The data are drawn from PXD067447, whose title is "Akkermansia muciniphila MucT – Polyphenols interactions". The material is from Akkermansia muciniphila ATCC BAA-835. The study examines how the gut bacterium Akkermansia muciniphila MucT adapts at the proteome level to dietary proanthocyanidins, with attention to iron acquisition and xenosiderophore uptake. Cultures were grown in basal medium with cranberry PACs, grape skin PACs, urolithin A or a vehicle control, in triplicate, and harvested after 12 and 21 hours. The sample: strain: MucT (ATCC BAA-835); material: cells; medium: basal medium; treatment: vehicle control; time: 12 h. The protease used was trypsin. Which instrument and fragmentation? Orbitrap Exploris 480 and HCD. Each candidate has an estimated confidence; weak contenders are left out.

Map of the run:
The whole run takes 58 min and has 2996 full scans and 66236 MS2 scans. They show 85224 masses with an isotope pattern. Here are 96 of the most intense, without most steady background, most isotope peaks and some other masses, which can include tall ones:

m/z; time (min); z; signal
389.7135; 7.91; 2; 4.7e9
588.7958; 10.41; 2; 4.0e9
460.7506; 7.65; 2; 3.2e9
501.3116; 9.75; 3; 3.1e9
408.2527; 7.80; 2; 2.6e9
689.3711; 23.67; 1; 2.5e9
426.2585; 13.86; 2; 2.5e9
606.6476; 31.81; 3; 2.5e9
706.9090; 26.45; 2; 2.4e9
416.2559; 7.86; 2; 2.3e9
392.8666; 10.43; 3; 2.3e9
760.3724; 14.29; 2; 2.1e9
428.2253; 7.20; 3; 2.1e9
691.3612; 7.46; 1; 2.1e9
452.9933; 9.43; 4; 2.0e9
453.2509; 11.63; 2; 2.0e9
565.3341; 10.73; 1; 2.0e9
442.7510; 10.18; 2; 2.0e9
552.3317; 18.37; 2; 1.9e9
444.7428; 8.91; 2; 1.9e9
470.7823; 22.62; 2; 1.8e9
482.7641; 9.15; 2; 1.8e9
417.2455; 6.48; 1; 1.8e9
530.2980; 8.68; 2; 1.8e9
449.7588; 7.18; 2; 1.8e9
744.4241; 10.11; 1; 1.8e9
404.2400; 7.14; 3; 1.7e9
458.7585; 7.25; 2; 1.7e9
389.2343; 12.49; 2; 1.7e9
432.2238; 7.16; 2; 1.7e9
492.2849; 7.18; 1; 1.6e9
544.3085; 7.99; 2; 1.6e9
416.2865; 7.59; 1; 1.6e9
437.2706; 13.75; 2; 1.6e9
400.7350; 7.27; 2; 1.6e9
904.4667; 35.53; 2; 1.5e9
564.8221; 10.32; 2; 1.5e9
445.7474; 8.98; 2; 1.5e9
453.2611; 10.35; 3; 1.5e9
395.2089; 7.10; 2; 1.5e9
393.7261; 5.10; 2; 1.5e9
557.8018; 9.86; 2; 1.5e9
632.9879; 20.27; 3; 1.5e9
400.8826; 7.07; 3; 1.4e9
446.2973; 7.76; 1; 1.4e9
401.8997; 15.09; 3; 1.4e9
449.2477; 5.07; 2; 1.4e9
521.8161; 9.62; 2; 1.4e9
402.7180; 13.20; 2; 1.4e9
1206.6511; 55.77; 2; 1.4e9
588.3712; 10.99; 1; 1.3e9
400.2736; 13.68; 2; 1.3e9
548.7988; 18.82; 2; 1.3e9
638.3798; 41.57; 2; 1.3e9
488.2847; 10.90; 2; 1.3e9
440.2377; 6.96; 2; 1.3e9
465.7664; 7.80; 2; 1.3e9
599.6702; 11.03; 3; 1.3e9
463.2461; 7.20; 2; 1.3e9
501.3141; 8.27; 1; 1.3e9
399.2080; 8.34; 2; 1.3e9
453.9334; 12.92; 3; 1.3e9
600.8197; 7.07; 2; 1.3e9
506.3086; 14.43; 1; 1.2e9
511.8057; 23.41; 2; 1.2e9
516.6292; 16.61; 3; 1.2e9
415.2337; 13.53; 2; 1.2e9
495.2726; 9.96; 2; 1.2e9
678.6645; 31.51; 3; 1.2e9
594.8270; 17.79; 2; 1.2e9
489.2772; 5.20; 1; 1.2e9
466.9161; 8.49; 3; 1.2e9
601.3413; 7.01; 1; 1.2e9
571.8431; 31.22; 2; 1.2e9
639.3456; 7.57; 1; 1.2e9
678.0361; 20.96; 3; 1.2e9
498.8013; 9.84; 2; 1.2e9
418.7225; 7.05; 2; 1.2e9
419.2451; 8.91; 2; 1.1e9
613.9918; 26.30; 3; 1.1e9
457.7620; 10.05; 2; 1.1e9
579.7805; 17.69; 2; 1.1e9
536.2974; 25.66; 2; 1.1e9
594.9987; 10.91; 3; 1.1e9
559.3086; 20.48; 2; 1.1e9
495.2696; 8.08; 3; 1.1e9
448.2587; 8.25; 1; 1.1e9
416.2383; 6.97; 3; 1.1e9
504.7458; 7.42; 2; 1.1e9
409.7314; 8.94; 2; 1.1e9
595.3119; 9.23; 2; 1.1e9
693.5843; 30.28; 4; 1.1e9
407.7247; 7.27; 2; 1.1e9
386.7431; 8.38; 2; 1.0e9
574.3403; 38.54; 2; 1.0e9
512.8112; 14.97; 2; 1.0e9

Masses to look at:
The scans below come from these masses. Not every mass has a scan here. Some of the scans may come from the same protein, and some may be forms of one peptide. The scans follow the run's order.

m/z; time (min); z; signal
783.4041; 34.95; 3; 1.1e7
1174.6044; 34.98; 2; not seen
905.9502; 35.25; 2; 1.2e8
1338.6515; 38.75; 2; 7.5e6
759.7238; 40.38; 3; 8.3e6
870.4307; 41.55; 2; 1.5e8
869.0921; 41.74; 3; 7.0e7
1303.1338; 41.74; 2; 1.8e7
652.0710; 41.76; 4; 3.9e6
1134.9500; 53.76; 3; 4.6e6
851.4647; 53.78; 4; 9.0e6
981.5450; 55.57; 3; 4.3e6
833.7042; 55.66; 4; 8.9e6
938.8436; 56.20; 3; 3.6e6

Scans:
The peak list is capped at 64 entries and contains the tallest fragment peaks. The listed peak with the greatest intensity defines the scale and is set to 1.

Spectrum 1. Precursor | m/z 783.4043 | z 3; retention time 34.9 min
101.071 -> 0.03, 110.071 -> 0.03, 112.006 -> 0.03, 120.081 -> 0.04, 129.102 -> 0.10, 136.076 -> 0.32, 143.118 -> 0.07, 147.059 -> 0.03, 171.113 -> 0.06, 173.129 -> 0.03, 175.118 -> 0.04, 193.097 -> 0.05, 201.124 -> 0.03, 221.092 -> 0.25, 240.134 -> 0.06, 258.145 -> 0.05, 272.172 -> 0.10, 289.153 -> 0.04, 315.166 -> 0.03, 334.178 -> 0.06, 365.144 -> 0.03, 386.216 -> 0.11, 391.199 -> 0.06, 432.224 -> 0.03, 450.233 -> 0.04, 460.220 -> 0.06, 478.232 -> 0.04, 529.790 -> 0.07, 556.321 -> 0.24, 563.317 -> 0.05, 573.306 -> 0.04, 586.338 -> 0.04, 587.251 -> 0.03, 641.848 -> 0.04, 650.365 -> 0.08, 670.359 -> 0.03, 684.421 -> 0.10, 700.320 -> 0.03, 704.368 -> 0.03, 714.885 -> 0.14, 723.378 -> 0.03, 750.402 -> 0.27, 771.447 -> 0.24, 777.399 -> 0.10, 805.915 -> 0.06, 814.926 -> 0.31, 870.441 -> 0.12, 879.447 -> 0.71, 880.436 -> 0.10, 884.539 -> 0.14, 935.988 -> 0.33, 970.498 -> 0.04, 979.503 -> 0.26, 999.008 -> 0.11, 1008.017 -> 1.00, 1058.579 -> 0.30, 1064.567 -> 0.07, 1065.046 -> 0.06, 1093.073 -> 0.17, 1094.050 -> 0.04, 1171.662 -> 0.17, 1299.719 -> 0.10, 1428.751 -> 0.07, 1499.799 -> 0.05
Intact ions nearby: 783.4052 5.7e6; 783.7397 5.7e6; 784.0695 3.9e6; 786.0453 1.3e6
Labelled peaks:
* 175.118 = y1
* 272.172 = y2
* 386.216 = y3
* 556.321 = y5
* 684.421 = y6
* 771.447 = y7
* 884.539 = y8
* 1058.579 = y9
* 529.790 = y9 2+
* 1171.662 = y10
* 586.338 = y10 2+
* 1299.719 = y11
* 650.365 = y11 2+
* 1428.751 = y12
* 714.885 = y12 2+
* 1499.799 = y13
* 750.402 = y13 2+
* 814.926 = y14 2+
* 879.447 = y15 2+
* 935.988 = y16 2+
* 979.503 = y17 2+
* 1008.017 = y18 2+
* 1064.567 = y19 2+
* 1093.073 = y20 2+
* 221.092 = b2
* 334.178 = b3
* 391.199 = b4
* 478.232 = b5
* 641.848 = y11-NH3 2+
* 805.915 = y14-H2O 2+
* 870.441 = y15-H2O 2+
* 970.498 = y17-H2O 2+
* 999.008 = y18-H2O 2+
* 460.220 = b5-H2O
* 573.306 = b6-H2O
* 193.097 = a2
* 450.233 = a5
* 777.399 = precursor-H2O 3+
* 143.118 = int. GI-CO
* 171.113 = int. GI
* 173.129 = int. SI-CO
* 201.124 = int. SI
* 240.134 = int. IGS-H2O
* 258.145 = int. IGS
* 315.166 = int. GIGS
* 101.071 = Imm-Q
* 136.076 = Imm-Y
Shortlist:
1. YGIGSIEEAEQLC[Propionamide]LSKGINPR 90%

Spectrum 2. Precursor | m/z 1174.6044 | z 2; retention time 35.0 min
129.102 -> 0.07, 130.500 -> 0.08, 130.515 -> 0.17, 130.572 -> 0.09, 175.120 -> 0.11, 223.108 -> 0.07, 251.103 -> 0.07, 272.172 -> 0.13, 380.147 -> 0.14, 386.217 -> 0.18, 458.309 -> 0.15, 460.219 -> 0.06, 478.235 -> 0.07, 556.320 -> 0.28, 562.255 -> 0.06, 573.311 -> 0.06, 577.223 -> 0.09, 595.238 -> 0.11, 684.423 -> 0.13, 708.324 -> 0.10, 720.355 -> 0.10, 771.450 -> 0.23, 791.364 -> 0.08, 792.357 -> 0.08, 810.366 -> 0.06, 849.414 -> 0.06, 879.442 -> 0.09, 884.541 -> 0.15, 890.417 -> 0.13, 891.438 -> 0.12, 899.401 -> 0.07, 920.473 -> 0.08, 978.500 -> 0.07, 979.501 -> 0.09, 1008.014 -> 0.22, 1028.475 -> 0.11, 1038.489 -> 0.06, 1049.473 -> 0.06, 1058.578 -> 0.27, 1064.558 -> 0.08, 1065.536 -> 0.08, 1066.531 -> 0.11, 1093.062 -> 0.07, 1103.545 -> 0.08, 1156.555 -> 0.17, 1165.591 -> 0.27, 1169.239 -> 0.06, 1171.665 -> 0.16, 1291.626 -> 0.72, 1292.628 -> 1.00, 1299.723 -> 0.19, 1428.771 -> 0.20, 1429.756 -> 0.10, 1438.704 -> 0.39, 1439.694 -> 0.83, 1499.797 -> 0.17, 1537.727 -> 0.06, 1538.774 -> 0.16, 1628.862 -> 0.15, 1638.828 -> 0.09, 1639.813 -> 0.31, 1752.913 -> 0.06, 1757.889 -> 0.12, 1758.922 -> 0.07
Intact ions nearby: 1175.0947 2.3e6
The same neutral mass as scan 1, at another charge and at about the same time. Recurring here: that scan's y11, y12, y13, y15 2+, y17 2+, y18 2+, y19 2+ and y20 2+.
Labelled peaks:
* 175.120 = y1
* 272.172 = y2
* 386.217 = y3
* 556.320 = y5
* 684.423 = y6
* 771.450 = y7
* 884.541 = y8
* 1058.578 = y9
* 1171.665 = y10
* 1299.723 = y11
* 1428.771 = y12
* 1499.797 = y13
* 1628.862 = y14
* 1757.889 = y15
* 879.442 = y15 2+
* 979.501 = y17 2+
* 1008.014 = y18 2+
* 1064.558 = y19 2+
* 1093.062 = y20 2+
* 478.235 = b5
* 720.355 = b7
* 849.414 = b8
* 1049.473 = b10
* 460.219 = b5-H2O
* 573.311 = b6-H2O
* 1165.591 = precursor-H2O 2+
Shortlist:
1. YGIGSIEEAEQLC[Propionamide]LSKGINPR 90%

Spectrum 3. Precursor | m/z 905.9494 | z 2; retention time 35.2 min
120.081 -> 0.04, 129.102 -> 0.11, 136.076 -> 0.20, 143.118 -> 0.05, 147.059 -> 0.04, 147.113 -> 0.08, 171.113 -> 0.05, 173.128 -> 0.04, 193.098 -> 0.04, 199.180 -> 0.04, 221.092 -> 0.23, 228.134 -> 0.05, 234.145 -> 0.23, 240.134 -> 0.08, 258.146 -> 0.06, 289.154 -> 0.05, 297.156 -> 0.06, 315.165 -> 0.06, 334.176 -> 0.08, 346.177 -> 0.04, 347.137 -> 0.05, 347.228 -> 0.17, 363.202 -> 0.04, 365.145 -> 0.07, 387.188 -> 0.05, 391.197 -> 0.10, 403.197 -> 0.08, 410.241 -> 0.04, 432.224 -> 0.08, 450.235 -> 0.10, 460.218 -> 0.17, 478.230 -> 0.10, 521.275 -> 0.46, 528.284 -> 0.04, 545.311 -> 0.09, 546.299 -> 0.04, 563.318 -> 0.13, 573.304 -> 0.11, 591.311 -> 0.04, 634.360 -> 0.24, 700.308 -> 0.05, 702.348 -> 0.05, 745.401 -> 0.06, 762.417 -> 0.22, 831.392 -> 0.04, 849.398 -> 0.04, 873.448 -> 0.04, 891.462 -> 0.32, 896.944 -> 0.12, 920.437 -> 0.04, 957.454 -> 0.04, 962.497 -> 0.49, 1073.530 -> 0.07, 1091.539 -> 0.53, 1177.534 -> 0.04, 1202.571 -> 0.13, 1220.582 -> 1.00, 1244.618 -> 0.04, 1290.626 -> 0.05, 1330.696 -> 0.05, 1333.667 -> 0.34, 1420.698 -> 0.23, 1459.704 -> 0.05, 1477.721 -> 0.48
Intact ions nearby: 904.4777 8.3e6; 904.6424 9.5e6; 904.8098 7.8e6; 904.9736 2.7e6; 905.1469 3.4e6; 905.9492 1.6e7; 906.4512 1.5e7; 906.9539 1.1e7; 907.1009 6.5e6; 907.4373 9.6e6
Relative to scan 1, the neutral mass is about 537.31 Da lighter. Recurring here: scan 1's b2, b3, b4 and b5. Shifted by that mass: scan 1's y6 to 147.113 (y1 here), y7 to 234.145 (y2 here), y8 to 347.228 (y3 here), y9 to 521.275 (y4 here), y10 to 634.360 (y5 here).
Labelled peaks:
* 147.113 = y1
* 234.145 = y2
* 347.228 = y3
* 521.275 = y4
* 634.360 = y5
* 762.417 = y6
* 891.462 = y7
* 962.497 = y8
* 1091.539 = y9
* 1220.582 = y10
* 1333.667 = y11
* 1420.698 = y12
* 1477.721 = y13
* 221.092 = b2
* 334.176 = b3
* 391.197 = b4
* 478.230 = b5
* 591.311 = b6
* 849.398 = b8
* 920.437 = b9
* 1177.534 = b11
* 1290.626 = b12
* 129.102 = y1-H2O
* 873.448 = y7-H2O
* 1073.530 = y9-H2O
* 1202.571 = y10-H2O
* 1459.704 = y13-H2O
* 460.218 = b5-H2O
* 573.304 = b6-H2O
* 702.348 = b7-H2O
* 831.392 = b8-H2O
* 193.098 = a2
* 363.202 = a4
* 450.235 = a5
* 563.318 = a6
* 896.944 = precursor-H2O 2+
* 143.118 = int. GI-CO
* 171.113 = int. GI
* 228.134 = int. GIG
* 240.134 = int. IGS-H2O
* 258.146 = int. IGS
* 315.165 = int. GIGS
* 387.188 = int. GSIE
* 136.076 = Imm-Y
Shortlist:
1. YGIGSIEEAEQLC[Propionamide]LSK 90%

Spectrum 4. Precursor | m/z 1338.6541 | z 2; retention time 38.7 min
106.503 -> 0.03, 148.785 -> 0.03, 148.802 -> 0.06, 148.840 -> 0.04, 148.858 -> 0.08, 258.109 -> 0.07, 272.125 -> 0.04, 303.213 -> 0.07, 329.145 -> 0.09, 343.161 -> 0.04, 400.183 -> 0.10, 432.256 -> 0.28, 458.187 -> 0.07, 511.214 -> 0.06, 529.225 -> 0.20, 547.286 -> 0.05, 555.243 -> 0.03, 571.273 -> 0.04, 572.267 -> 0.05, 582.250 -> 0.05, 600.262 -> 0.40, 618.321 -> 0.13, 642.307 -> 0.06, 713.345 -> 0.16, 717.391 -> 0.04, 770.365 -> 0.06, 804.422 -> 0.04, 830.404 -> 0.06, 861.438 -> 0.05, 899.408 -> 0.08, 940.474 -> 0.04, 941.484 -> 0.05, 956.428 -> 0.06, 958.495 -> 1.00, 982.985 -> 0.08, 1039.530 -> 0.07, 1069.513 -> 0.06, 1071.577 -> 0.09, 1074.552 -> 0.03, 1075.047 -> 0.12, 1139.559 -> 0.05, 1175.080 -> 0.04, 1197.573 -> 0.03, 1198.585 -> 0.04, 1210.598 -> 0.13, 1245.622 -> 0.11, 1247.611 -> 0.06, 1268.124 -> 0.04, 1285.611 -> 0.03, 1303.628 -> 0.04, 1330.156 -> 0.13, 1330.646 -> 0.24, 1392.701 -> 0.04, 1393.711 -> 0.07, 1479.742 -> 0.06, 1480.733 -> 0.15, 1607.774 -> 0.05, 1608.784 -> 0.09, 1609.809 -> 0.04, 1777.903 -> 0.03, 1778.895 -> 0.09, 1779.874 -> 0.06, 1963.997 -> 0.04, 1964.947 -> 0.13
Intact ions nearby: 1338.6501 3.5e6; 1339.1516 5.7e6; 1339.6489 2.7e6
Labelled peaks:
* 303.213 = y2
* 432.256 = y3
* 547.286 = y4
* 618.321 = y5
* 717.391 = y6
* 804.422 = y7
* 861.438 = y8
* 958.495 = y9
* 1071.577 = y10
* 1245.622 = y11
* 1392.701 = y12
* 1479.742 = y13
* 1607.774 = y14
* 1777.903 = y16
* 1074.552 = y20 2+
* 258.109 = b3
* 329.145 = b4
* 400.183 = b5
* 529.225 = b6
* 600.262 = b7
* 713.345 = b8
* 770.365 = b9
* 899.408 = b10
* 956.428 = b11
* 1069.513 = b12
* 1197.573 = b13
* 940.474 = y9-H2O
* 511.214 = b6-H2O
* 582.250 = b7-H2O
* 572.267 = a7
* 272.125 = int. AAE
* 343.161 = int. AAEA
* 941.484 = y9-H2O isotope
* 1198.585 = b13 isotope
* 1393.711 = y12 isotope
* 1608.784 = y14 isotope
Shortlist:
1. AADAAEAIGEGLQSFC[Propionamide]IPGSVADERK 90%

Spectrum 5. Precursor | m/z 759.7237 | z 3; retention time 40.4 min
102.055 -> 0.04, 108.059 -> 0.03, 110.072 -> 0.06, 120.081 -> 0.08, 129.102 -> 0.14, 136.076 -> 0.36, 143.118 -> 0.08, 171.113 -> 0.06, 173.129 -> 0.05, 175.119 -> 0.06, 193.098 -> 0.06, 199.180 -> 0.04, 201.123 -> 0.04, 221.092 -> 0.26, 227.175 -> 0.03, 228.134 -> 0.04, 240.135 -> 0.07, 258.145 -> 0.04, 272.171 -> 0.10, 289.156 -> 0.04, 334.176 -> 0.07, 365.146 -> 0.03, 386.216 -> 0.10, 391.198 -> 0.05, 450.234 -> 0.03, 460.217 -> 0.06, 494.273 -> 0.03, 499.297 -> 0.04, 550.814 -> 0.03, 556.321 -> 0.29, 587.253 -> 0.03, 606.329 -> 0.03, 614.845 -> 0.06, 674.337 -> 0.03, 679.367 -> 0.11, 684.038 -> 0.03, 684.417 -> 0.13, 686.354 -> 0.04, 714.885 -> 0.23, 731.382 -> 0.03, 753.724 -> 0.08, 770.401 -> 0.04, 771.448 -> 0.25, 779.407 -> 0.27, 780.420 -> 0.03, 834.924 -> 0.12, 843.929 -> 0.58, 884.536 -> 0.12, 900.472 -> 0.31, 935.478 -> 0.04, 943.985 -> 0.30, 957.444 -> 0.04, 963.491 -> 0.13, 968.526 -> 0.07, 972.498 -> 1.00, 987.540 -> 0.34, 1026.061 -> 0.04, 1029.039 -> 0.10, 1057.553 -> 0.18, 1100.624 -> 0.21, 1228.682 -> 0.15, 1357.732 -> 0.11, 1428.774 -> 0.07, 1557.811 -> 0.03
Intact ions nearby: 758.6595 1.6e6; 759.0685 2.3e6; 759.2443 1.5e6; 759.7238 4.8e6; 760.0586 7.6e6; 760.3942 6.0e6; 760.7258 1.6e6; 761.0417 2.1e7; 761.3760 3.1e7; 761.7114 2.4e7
Compared with scan 1, the neutral mass is about 71.04 Da lighter. The peaks in common include that scan's b4, y1, y2, y3, y5, y6, y7 and y8. Shifted by that mass, divided by the ion's charge: scan 1's y9 to 987.540, y9 2+ to 494.273, y10 to 1100.624, y10 2+ to 550.814, y11 to 1228.682.
Labelled peaks:
* 175.119 = y1
* 272.171 = y2
* 386.216 = y3
* 499.297 = y4
* 556.321 = y5
* 684.417 = y6
* 771.448 = y7
* 884.536 = y8
* 987.540 = y9
* 494.273 = y9 2+
* 1100.624 = y10
* 550.814 = y10 2+
* 1228.682 = y11
* 614.845 = y11 2+
* 1357.732 = y12
* 679.367 = y12 2+
* 1428.774 = y13
* 714.885 = y13 2+
* 1557.811 = y14
* 779.407 = y14 2+
* 843.929 = y15 2+
* 900.472 = y16 2+
* 943.985 = y17 2+
* 972.498 = y18 2+
* 1029.039 = y19 2+
* 1057.553 = y20 2+
* 221.092 = b2
* 334.176 = b3
* 391.198 = b4
* 606.329 = y11-NH3 2+
* 770.401 = y14-H2O 2+
* 834.924 = y15-H2O 2+
* 935.478 = y17-NH3 2+
* 963.491 = y18-H2O 2+
* 460.217 = b5-H2O
* 193.098 = a2
* 753.724 = precursor-H2O 3+
* 143.118 = int. GI-CO
* 171.113 = int. GI
* 173.129 = int. SI-CO
* 201.123 = int. SI
* 228.134 = int. IN
* 240.135 = int. IGS-H2O
* 258.145 = int. IGS
* 102.055 = Imm-E
* 136.076 = Imm-Y
Shortlist:
1. YGIGSIEEAEQLCLSKGINPR 99%

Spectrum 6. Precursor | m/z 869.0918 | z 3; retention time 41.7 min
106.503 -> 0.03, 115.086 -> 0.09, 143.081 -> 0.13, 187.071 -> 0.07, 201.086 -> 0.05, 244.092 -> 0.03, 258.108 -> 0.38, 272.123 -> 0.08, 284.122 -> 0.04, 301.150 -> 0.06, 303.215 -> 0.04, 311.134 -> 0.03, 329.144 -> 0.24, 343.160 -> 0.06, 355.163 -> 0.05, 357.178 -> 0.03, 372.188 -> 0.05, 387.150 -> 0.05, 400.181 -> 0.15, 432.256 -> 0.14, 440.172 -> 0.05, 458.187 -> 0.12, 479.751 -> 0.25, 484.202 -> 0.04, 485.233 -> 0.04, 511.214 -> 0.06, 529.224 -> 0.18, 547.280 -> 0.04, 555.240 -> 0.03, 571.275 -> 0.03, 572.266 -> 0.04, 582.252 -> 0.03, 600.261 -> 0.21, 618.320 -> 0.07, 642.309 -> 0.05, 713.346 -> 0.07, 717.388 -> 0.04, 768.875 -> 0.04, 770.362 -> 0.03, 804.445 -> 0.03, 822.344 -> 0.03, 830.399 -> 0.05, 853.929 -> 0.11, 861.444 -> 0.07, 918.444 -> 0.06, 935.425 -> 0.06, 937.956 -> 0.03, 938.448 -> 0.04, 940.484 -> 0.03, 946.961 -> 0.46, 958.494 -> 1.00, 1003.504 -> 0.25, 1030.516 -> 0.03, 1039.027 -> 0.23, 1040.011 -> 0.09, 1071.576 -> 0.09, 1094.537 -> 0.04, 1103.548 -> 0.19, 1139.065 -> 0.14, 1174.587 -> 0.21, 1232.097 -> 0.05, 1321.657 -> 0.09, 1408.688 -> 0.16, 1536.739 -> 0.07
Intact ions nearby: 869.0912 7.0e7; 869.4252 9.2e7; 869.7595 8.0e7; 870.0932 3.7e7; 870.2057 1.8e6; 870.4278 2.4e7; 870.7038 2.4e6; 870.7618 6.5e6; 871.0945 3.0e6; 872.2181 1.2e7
Relative to scan 4, this peptide measures about 71.04 Da lighter. Recurring here: scan 4's y2, y3, y4, y5, y6, y8, y9 and y10. Shifted by that mass, divided by the ion's charge: scan 4's y11 to 1174.587, y12 to 1321.657, y13 to 1408.688, y14 to 1536.739, y20 2+ to 1039.027.
Labelled peaks:
* 303.215 = y2
* 432.256 = y3
* 547.280 = y4
* 618.320 = y5
* 717.388 = y6
* 861.444 = y8
* 958.494 = y9
* 479.751 = y9 2+
* 1071.576 = y10
* 1174.587 = y11
* 1321.657 = y12
* 1408.688 = y13
* 1536.739 = y14
* 768.875 = y14 2+
* 853.929 = y16 2+
* 918.444 = y17 2+
* 946.961 = y18 2+
* 1003.504 = y19 2+
* 1039.027 = y20 2+
* 1103.548 = y21 2+
* 1139.065 = y22 2+
* 1232.097 = y24 2+
* 143.081 = b2
* 258.108 = b3
* 329.144 = b4
* 400.181 = b5
* 529.224 = b6
* 600.261 = b7
* 713.346 = b8
* 770.362 = b9
* 301.150 = y5-NH3 2+
* 940.484 = y9-H2O
* 937.956 = y18-H2O 2+
* 938.448 = y18-NH3 2+
* 1030.516 = y20-NH3 2+
* 1094.537 = y21-H2O 2+
* 311.134 = b4-H2O
* 511.214 = b6-H2O
* 582.252 = b7-H2O
* 115.086 = a2
* 372.188 = a5
* 572.266 = a7
* 187.071 = int. AD
* 201.086 = int. AE
* 244.092 = int. GEG
* 272.123 = int. AAE
* 343.160 = int. AAEA
* 357.178 = int. IGEG
* 387.150 = int. DAAE
Shortlist:
1. AADAAEAIGEGLQSFCIPGSVADERK 99%

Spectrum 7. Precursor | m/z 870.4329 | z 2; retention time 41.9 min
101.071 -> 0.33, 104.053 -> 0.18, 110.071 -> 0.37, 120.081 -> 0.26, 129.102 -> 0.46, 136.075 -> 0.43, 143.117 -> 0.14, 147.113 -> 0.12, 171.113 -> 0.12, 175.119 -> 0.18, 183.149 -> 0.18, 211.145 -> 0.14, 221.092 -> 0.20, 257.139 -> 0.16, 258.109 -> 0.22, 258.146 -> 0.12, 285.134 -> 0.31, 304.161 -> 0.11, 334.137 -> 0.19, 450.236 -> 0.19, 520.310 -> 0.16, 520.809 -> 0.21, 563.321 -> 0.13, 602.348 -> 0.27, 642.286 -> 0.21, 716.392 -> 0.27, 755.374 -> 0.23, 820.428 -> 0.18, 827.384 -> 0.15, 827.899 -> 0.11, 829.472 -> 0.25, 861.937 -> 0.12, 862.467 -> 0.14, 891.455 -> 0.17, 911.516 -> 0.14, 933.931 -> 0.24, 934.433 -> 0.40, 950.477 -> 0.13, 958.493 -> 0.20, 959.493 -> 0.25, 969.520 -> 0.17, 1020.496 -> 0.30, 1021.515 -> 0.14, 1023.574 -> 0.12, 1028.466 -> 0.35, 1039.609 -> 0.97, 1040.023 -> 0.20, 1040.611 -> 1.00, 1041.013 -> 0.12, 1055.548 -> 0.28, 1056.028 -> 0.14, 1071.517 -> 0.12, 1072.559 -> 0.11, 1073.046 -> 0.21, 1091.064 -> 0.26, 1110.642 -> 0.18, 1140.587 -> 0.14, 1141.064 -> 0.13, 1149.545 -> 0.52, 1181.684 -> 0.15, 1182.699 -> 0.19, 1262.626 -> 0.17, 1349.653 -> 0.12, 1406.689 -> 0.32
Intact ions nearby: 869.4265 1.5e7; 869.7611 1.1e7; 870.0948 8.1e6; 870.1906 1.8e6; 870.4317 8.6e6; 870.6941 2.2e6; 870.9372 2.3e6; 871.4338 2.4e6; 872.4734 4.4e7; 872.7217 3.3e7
Relative to scan 3, this peptide measures about 71.03 Da lighter. The peaks in common include scan 3's b2 and y1. Moved by the same mass: scan 3's y4 to 450.236, y5 to 563.321, y7 to 820.428, y8 to 891.455, y9 to 1020.496.
Labelled peaks:
* 147.113 = y1
* 450.236 = y4
* 563.321 = y5
* 820.428 = y7
* 891.455 = y8
* 1020.496 = y9
* 1149.545 = y10
* 1262.626 = y11
* 1349.653 = y12
* 1406.689 = y13
* 221.092 = b2
* 129.102 = y1-H2O
* 101.071 = Imm-Q
* 136.075 = Imm-Y
Shortlist:
1. YGIGSIEEAEQLCLSK 99%
Likely co-fragmented peptide: HFLEDIKDGVYDGYVDMGIQAAPILNPAMRK (4+, m/z 869.94): b2 285.134, b5 642.286, b6 755.374, y7 829.472, y9 1039.609, y10 1110.642, y11 1181.684

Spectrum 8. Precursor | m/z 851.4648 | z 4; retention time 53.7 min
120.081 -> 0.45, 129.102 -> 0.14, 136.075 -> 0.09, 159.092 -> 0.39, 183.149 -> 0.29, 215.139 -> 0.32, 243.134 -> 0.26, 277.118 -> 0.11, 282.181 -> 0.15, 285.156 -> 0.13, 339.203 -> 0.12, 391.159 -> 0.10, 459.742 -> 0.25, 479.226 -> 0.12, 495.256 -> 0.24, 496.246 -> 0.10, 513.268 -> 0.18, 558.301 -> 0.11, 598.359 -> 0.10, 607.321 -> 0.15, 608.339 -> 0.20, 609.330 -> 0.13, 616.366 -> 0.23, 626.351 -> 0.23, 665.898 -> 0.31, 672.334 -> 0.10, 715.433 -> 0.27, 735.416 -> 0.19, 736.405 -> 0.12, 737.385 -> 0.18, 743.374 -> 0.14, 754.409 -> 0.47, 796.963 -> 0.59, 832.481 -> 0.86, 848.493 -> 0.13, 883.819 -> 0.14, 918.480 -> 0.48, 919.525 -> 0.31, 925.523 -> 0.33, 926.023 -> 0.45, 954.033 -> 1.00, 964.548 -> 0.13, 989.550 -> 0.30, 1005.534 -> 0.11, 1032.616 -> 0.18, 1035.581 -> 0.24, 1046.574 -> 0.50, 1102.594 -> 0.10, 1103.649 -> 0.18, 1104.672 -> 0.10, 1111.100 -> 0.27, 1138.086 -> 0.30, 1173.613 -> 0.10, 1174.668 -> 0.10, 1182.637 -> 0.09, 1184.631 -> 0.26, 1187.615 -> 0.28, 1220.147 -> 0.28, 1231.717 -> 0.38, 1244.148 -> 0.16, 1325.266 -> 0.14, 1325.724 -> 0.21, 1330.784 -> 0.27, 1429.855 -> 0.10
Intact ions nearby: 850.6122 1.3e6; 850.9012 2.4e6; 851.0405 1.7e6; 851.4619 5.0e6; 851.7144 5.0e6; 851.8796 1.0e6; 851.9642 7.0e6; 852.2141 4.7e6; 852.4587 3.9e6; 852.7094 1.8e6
Labelled peaks:
* 479.226 = y4
* 607.321 = y5
* 735.416 = y6
* 848.493 = y7
* 1032.616 = y9
* 1103.649 = y10
* 1231.717 = y12
* 616.366 = y12 2+
* 1330.784 = y13
* 665.898 = y13 2+
* 1429.855 = y14
* 715.433 = y14 2+
* 796.963 = y15 2+
* 832.481 = y16 2+
* 925.523 = y17 2+
* 954.033 = y18 2+
* 989.550 = y19 2+
* 1046.574 = y20 2+
* 1111.100 = y21 2+
* 1184.631 = y22 2+
* 1220.147 = y23 2+
* 883.819 = y25 3+
* 243.134 = b2
* 513.268 = b5
* 626.351 = b6
* 754.409 = b7
* 964.548 = b9
* 1035.581 = b10
* 1182.637 = b11
* 129.102 = y1-H2O
* 1102.594 = y21-NH3 2+
* 495.256 = b5-H2O
* 496.246 = b5-NH3
* 608.339 = b6-H2O
* 609.330 = b6-NH3
* 736.405 = b7-H2O
* 737.385 = b7-NH3
* 215.139 = a2
* 598.359 = a6
* 277.118 = int. FE
* 282.181 = int. PIA
* 285.156 = int. NGI
* 339.203 = int. IQP
* 391.159 = int. FEN
* 672.334 = int. PIAFEN
* 120.081 = Imm-F
* 136.075 = Imm-Y
* 159.092 = Imm-W
* 926.023 = y17 2+ isotope
Shortlist:
1. EIVNGIQPIAFENAGWAYVVGAAIAIKKGC[Propionamide]TK 70%

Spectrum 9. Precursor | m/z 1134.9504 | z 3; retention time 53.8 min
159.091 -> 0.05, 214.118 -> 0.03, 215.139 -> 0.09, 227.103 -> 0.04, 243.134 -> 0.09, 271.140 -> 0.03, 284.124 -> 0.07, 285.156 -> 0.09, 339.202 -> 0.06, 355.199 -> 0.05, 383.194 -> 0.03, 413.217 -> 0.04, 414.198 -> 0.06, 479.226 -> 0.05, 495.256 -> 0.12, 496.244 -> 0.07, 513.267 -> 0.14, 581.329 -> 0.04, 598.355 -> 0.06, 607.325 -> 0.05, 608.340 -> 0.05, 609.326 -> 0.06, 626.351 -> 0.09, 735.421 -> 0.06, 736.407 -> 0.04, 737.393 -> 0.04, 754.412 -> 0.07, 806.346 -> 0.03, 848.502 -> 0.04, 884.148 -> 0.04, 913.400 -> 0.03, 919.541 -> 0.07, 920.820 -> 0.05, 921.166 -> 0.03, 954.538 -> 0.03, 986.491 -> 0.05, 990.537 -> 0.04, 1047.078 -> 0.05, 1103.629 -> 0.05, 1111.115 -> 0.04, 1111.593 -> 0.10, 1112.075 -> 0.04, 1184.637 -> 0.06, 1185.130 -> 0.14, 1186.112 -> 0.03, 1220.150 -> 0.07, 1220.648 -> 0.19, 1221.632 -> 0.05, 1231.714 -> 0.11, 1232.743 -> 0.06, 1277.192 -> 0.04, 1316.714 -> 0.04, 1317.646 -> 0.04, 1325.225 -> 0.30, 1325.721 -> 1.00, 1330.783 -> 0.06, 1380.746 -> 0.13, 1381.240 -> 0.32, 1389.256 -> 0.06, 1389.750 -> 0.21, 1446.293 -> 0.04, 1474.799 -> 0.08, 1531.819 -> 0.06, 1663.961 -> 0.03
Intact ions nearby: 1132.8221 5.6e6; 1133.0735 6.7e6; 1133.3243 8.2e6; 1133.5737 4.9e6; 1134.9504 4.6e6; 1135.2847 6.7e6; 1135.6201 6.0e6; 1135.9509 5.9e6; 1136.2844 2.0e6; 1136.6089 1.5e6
Labelled peaks:
* 479.226 = y4
* 607.325 = y5
* 735.421 = y6
* 848.502 = y7
* 919.541 = y8
* 1231.714 = y12
* 1330.783 = y13
* 1663.961 = y16
* 1184.637 = y22 2+
* 1220.150 = y23 2+
* 1325.225 = y25 2+
* 1389.256 = y26 2+
* 243.134 = b2
* 513.267 = b5
* 626.351 = b6
* 754.412 = b7
* 1316.714 = y25-NH3 2+
* 1380.746 = y26-NH3 2+
* 495.256 = b5-H2O
* 496.244 = b5-NH3
* 608.340 = b6-H2O
* 609.326 = b6-NH3
* 736.407 = b7-H2O
* 737.393 = b7-NH3
* 1389.750 = b27-H2O 2+
* 215.139 = a2
* 598.355 = a6
* 214.118 = int. VN
* 271.140 = int. VNG
* 285.156 = int. NGI
* 339.202 = int. IQP
* 413.217 = int. NGIQ
* 159.091 = Imm-W
* 1185.130 = y22 2+ isotope
* 1381.240 = y26-NH3 2+ isotope
Shortlist:
1. EIVNGIQPIAFENAGWAYVVGAAIAIKKGC[Propionamide]TK 40%

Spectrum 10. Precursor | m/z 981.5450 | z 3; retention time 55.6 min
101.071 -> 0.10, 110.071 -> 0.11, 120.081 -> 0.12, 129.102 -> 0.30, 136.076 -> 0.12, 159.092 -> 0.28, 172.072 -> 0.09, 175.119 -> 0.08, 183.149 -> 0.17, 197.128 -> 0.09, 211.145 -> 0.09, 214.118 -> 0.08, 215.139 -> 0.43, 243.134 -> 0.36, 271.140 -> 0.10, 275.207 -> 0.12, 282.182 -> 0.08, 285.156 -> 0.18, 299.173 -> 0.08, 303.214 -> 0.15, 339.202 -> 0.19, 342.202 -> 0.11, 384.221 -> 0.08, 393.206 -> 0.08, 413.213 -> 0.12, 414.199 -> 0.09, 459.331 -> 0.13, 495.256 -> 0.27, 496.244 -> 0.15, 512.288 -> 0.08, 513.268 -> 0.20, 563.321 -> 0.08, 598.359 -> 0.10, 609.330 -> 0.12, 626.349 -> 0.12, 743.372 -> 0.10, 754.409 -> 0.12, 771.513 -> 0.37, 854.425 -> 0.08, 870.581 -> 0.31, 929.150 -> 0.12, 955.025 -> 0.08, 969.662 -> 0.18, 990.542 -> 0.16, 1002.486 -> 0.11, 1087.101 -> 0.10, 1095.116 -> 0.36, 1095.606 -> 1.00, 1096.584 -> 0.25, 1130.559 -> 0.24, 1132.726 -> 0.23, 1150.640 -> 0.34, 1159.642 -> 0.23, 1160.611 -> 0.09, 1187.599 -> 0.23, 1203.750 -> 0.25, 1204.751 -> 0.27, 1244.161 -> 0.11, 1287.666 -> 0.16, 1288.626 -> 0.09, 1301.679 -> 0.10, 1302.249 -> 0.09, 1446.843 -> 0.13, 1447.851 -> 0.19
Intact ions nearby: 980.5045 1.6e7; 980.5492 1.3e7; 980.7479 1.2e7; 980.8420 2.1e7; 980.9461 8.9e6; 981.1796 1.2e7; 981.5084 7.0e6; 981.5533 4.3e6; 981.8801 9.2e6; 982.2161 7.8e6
Labelled peaks:
* 275.207 = y2
* 459.331 = y4
* 771.513 = y8
* 870.581 = y9
* 969.662 = y10
* 1132.726 = y11
* 1203.750 = y12
* 1446.843 = y14
* 1095.116 = y21 2+
* 243.134 = b2
* 342.202 = b3
* 513.268 = b5
* 626.349 = b6
* 754.409 = b7
* 129.102 = y1-H2O
* 1150.640 = y22-NH3 2+
* 495.256 = b5-H2O
* 496.244 = b5-NH3
* 609.330 = b6-NH3
* 215.139 = a2
* 598.359 = a6
* 172.072 = int. NG
* 183.149 = int. PI-CO
* 211.145 = int. PI
* 214.118 = int. VN
* 271.140 = int. VNG
* 282.182 = int. PIA
* 285.156 = int. NGI
* 299.173 = int. GIQ
* 339.202 = int. IQP
* 413.213 = int. NGIQ
* 101.071 = Imm-Q
* 120.081 = Imm-F
* 136.076 = Imm-Y
* 159.092 = Imm-W
* 1204.751 = y12 isotope
* 1447.851 = y14 isotope
Shortlist:
1. EIVNGIQPIAFENAGWAYVVGAAIAIKK 90%

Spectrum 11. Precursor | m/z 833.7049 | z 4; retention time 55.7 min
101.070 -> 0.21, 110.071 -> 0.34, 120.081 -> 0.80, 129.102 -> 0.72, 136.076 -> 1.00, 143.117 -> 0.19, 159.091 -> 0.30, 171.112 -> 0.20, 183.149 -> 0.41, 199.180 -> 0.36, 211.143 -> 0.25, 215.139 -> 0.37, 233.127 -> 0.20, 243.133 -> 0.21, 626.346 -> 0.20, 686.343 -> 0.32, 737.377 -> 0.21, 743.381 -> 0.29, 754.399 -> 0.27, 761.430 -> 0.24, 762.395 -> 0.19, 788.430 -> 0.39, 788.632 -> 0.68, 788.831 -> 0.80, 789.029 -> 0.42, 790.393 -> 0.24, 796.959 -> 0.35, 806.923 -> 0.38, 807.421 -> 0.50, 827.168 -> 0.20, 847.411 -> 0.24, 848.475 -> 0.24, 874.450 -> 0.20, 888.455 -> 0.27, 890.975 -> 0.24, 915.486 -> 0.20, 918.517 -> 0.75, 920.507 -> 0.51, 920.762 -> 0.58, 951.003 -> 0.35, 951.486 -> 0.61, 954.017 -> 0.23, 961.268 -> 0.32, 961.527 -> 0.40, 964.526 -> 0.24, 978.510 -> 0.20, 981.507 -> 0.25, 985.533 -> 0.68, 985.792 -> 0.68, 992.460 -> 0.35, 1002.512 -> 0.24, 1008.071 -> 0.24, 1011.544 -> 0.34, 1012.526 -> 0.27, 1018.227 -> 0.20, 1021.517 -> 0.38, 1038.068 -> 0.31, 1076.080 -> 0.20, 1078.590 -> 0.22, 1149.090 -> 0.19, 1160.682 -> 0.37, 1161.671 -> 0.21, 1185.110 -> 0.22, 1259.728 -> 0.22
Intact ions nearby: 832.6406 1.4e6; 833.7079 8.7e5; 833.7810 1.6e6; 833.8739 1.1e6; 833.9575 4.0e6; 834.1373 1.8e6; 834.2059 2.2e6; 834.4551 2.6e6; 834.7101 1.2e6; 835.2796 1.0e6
Compared with scan 10, this peptide measures about 389.18 Da heavier. Recurring here: scan 10's b2, b6 and b7. Shifted by that mass: that scan's y8 to 1160.682 (y12 here).
Labelled peaks:
* 1160.682 = y12
* 1259.728 = y13
* 761.430 = y15 2+
* 796.959 = y16 2+
* 918.517 = y18 2+
* 954.017 = y19 2+
* 1149.090 = y22 2+
* 243.133 = b2
* 626.346 = b6
* 754.399 = b7
* 964.526 = b9
* 129.102 = y1-H2O
* 788.430 = y16-NH3 2+
* 1002.512 = y20-NH3 2+
* 737.377 = b7-NH3
* 215.139 = a2
* 101.070 = Imm-Q
* 120.081 = Imm-F
* 136.076 = Imm-Y
* 159.091 = Imm-W
Shortlist:
1. EIVNGIQPIAFENAGWAYVVGAAIAIKKGCTK 90%

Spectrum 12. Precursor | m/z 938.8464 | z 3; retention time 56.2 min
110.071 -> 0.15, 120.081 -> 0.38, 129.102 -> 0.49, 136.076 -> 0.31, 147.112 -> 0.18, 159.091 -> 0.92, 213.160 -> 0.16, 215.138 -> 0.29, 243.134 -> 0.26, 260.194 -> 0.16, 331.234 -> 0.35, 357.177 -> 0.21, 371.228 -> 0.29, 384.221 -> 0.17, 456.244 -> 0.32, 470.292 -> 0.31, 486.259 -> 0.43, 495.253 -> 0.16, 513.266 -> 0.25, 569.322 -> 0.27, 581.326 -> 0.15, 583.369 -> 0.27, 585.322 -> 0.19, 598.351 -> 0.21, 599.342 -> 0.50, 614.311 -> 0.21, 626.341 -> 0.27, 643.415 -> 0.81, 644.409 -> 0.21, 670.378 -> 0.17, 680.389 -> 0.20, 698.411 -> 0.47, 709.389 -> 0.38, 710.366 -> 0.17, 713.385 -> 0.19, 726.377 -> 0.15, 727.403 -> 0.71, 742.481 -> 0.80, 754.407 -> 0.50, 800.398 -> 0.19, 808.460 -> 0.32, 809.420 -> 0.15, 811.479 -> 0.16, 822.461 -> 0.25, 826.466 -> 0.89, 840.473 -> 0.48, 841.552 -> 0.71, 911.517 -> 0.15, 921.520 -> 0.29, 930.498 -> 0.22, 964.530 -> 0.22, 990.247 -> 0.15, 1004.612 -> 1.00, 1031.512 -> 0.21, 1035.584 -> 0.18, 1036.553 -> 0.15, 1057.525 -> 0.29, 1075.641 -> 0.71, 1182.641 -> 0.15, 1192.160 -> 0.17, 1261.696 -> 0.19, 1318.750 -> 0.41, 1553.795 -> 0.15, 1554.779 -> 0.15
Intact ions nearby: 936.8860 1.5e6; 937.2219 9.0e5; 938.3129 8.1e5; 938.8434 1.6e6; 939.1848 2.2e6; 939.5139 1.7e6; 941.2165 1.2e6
Compared with scan 10, this peptide measures about 128.10 Da lighter. The peaks in common include scan 10's b2, b5 and b7. Moved by the same mass: that scan's y2 to 147.112 (y1 here), y4 to 331.234 (y3 here), y8 to 643.415 (y7 here), y9 to 742.481 (y8 here), y10 to 841.552 (y9 here).
Labelled peaks:
* 147.112 = y1
* 260.194 = y2
* 331.234 = y3
* 643.415 = y7
* 742.481 = y8
* 841.552 = y9
* 1004.612 = y10
* 1075.641 = y11
* 1318.750 = y13
* 243.134 = b2
* 456.244 = b4
* 513.266 = b5
* 754.407 = b7
* 1035.584 = b10
* 1182.641 = b11
* 1553.795 = b15
* 129.102 = y1-H2O
* 495.253 = b5-H2O
* 215.138 = a2
* 213.160 = int. IV
* 384.221 = int. IVNG
* 120.081 = Imm-F
* 136.076 = Imm-Y
* 159.091 = Imm-W
Shortlist:
1. EIVNGIQPIAFENAGWAYVVGAAIAIK 99%

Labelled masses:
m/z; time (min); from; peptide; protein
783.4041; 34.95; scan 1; YGIGSIEEAEQLC[Propionamide]LSKGINPR; GGGtGRT protein (B2UNK1)
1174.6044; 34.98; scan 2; YGIGSIEEAEQLC[Propionamide]LSKGINPR; GGGtGRT protein (B2UNK1)
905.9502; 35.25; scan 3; YGIGSIEEAEQLC[Propionamide]LSK; GGGtGRT protein (B2UNK1)
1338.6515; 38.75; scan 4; AADAAEAIGEGLQSFC[Propionamide]IPGSVADERK; GGGtGRT protein (B2UNK1)
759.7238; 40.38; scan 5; YGIGSIEEAEQLCLSKGINPR; GGGtGRT protein (B2UNK1)
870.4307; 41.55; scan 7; YGIGSIEEAEQLCLSK; GGGtGRT protein (B2UNK1)
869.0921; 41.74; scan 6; AADAAEAIGEGLQSFCIPGSVADERK; GGGtGRT protein (B2UNK1)
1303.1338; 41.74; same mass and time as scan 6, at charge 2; AADAAEAIGEGLQSFCIPGSVADERK; GGGtGRT protein (B2UNK1)
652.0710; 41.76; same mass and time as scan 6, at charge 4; AADAAEAIGEGLQSFCIPGSVADERK; GGGtGRT protein (B2UNK1)
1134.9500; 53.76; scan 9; EIVNGIQPIAFENAGWAYVVGAAIAIKKGC[Propionamide]TK (only a guess); GGGtGRT protein (B2UNK1), if the peptide is right
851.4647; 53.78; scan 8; EIVNGIQPIAFENAGWAYVVGAAIAIKKGC[Propionamide]TK (uncertain); GGGtGRT protein (B2UNK1), if the peptide is right
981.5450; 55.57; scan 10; EIVNGIQPIAFENAGWAYVVGAAIAIKK; GGGtGRT protein (B2UNK1)
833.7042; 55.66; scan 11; EIVNGIQPIAFENAGWAYVVGAAIAIKKGCTK; GGGtGRT protein (B2UNK1)
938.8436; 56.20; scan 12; EIVNGIQPIAFENAGWAYVVGAAIAIK; GGGtGRT protein (B2UNK1)

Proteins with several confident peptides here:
- Scans 1, 2, 3, 4, 5, 6, 7, 10, 11 and 12: 6 peptides of GGGtGRT protein (Amuc_1903, B2UNK1). These scans cover residues 21-99 of its 335 residues. Scans 8 and 9 may belong here too.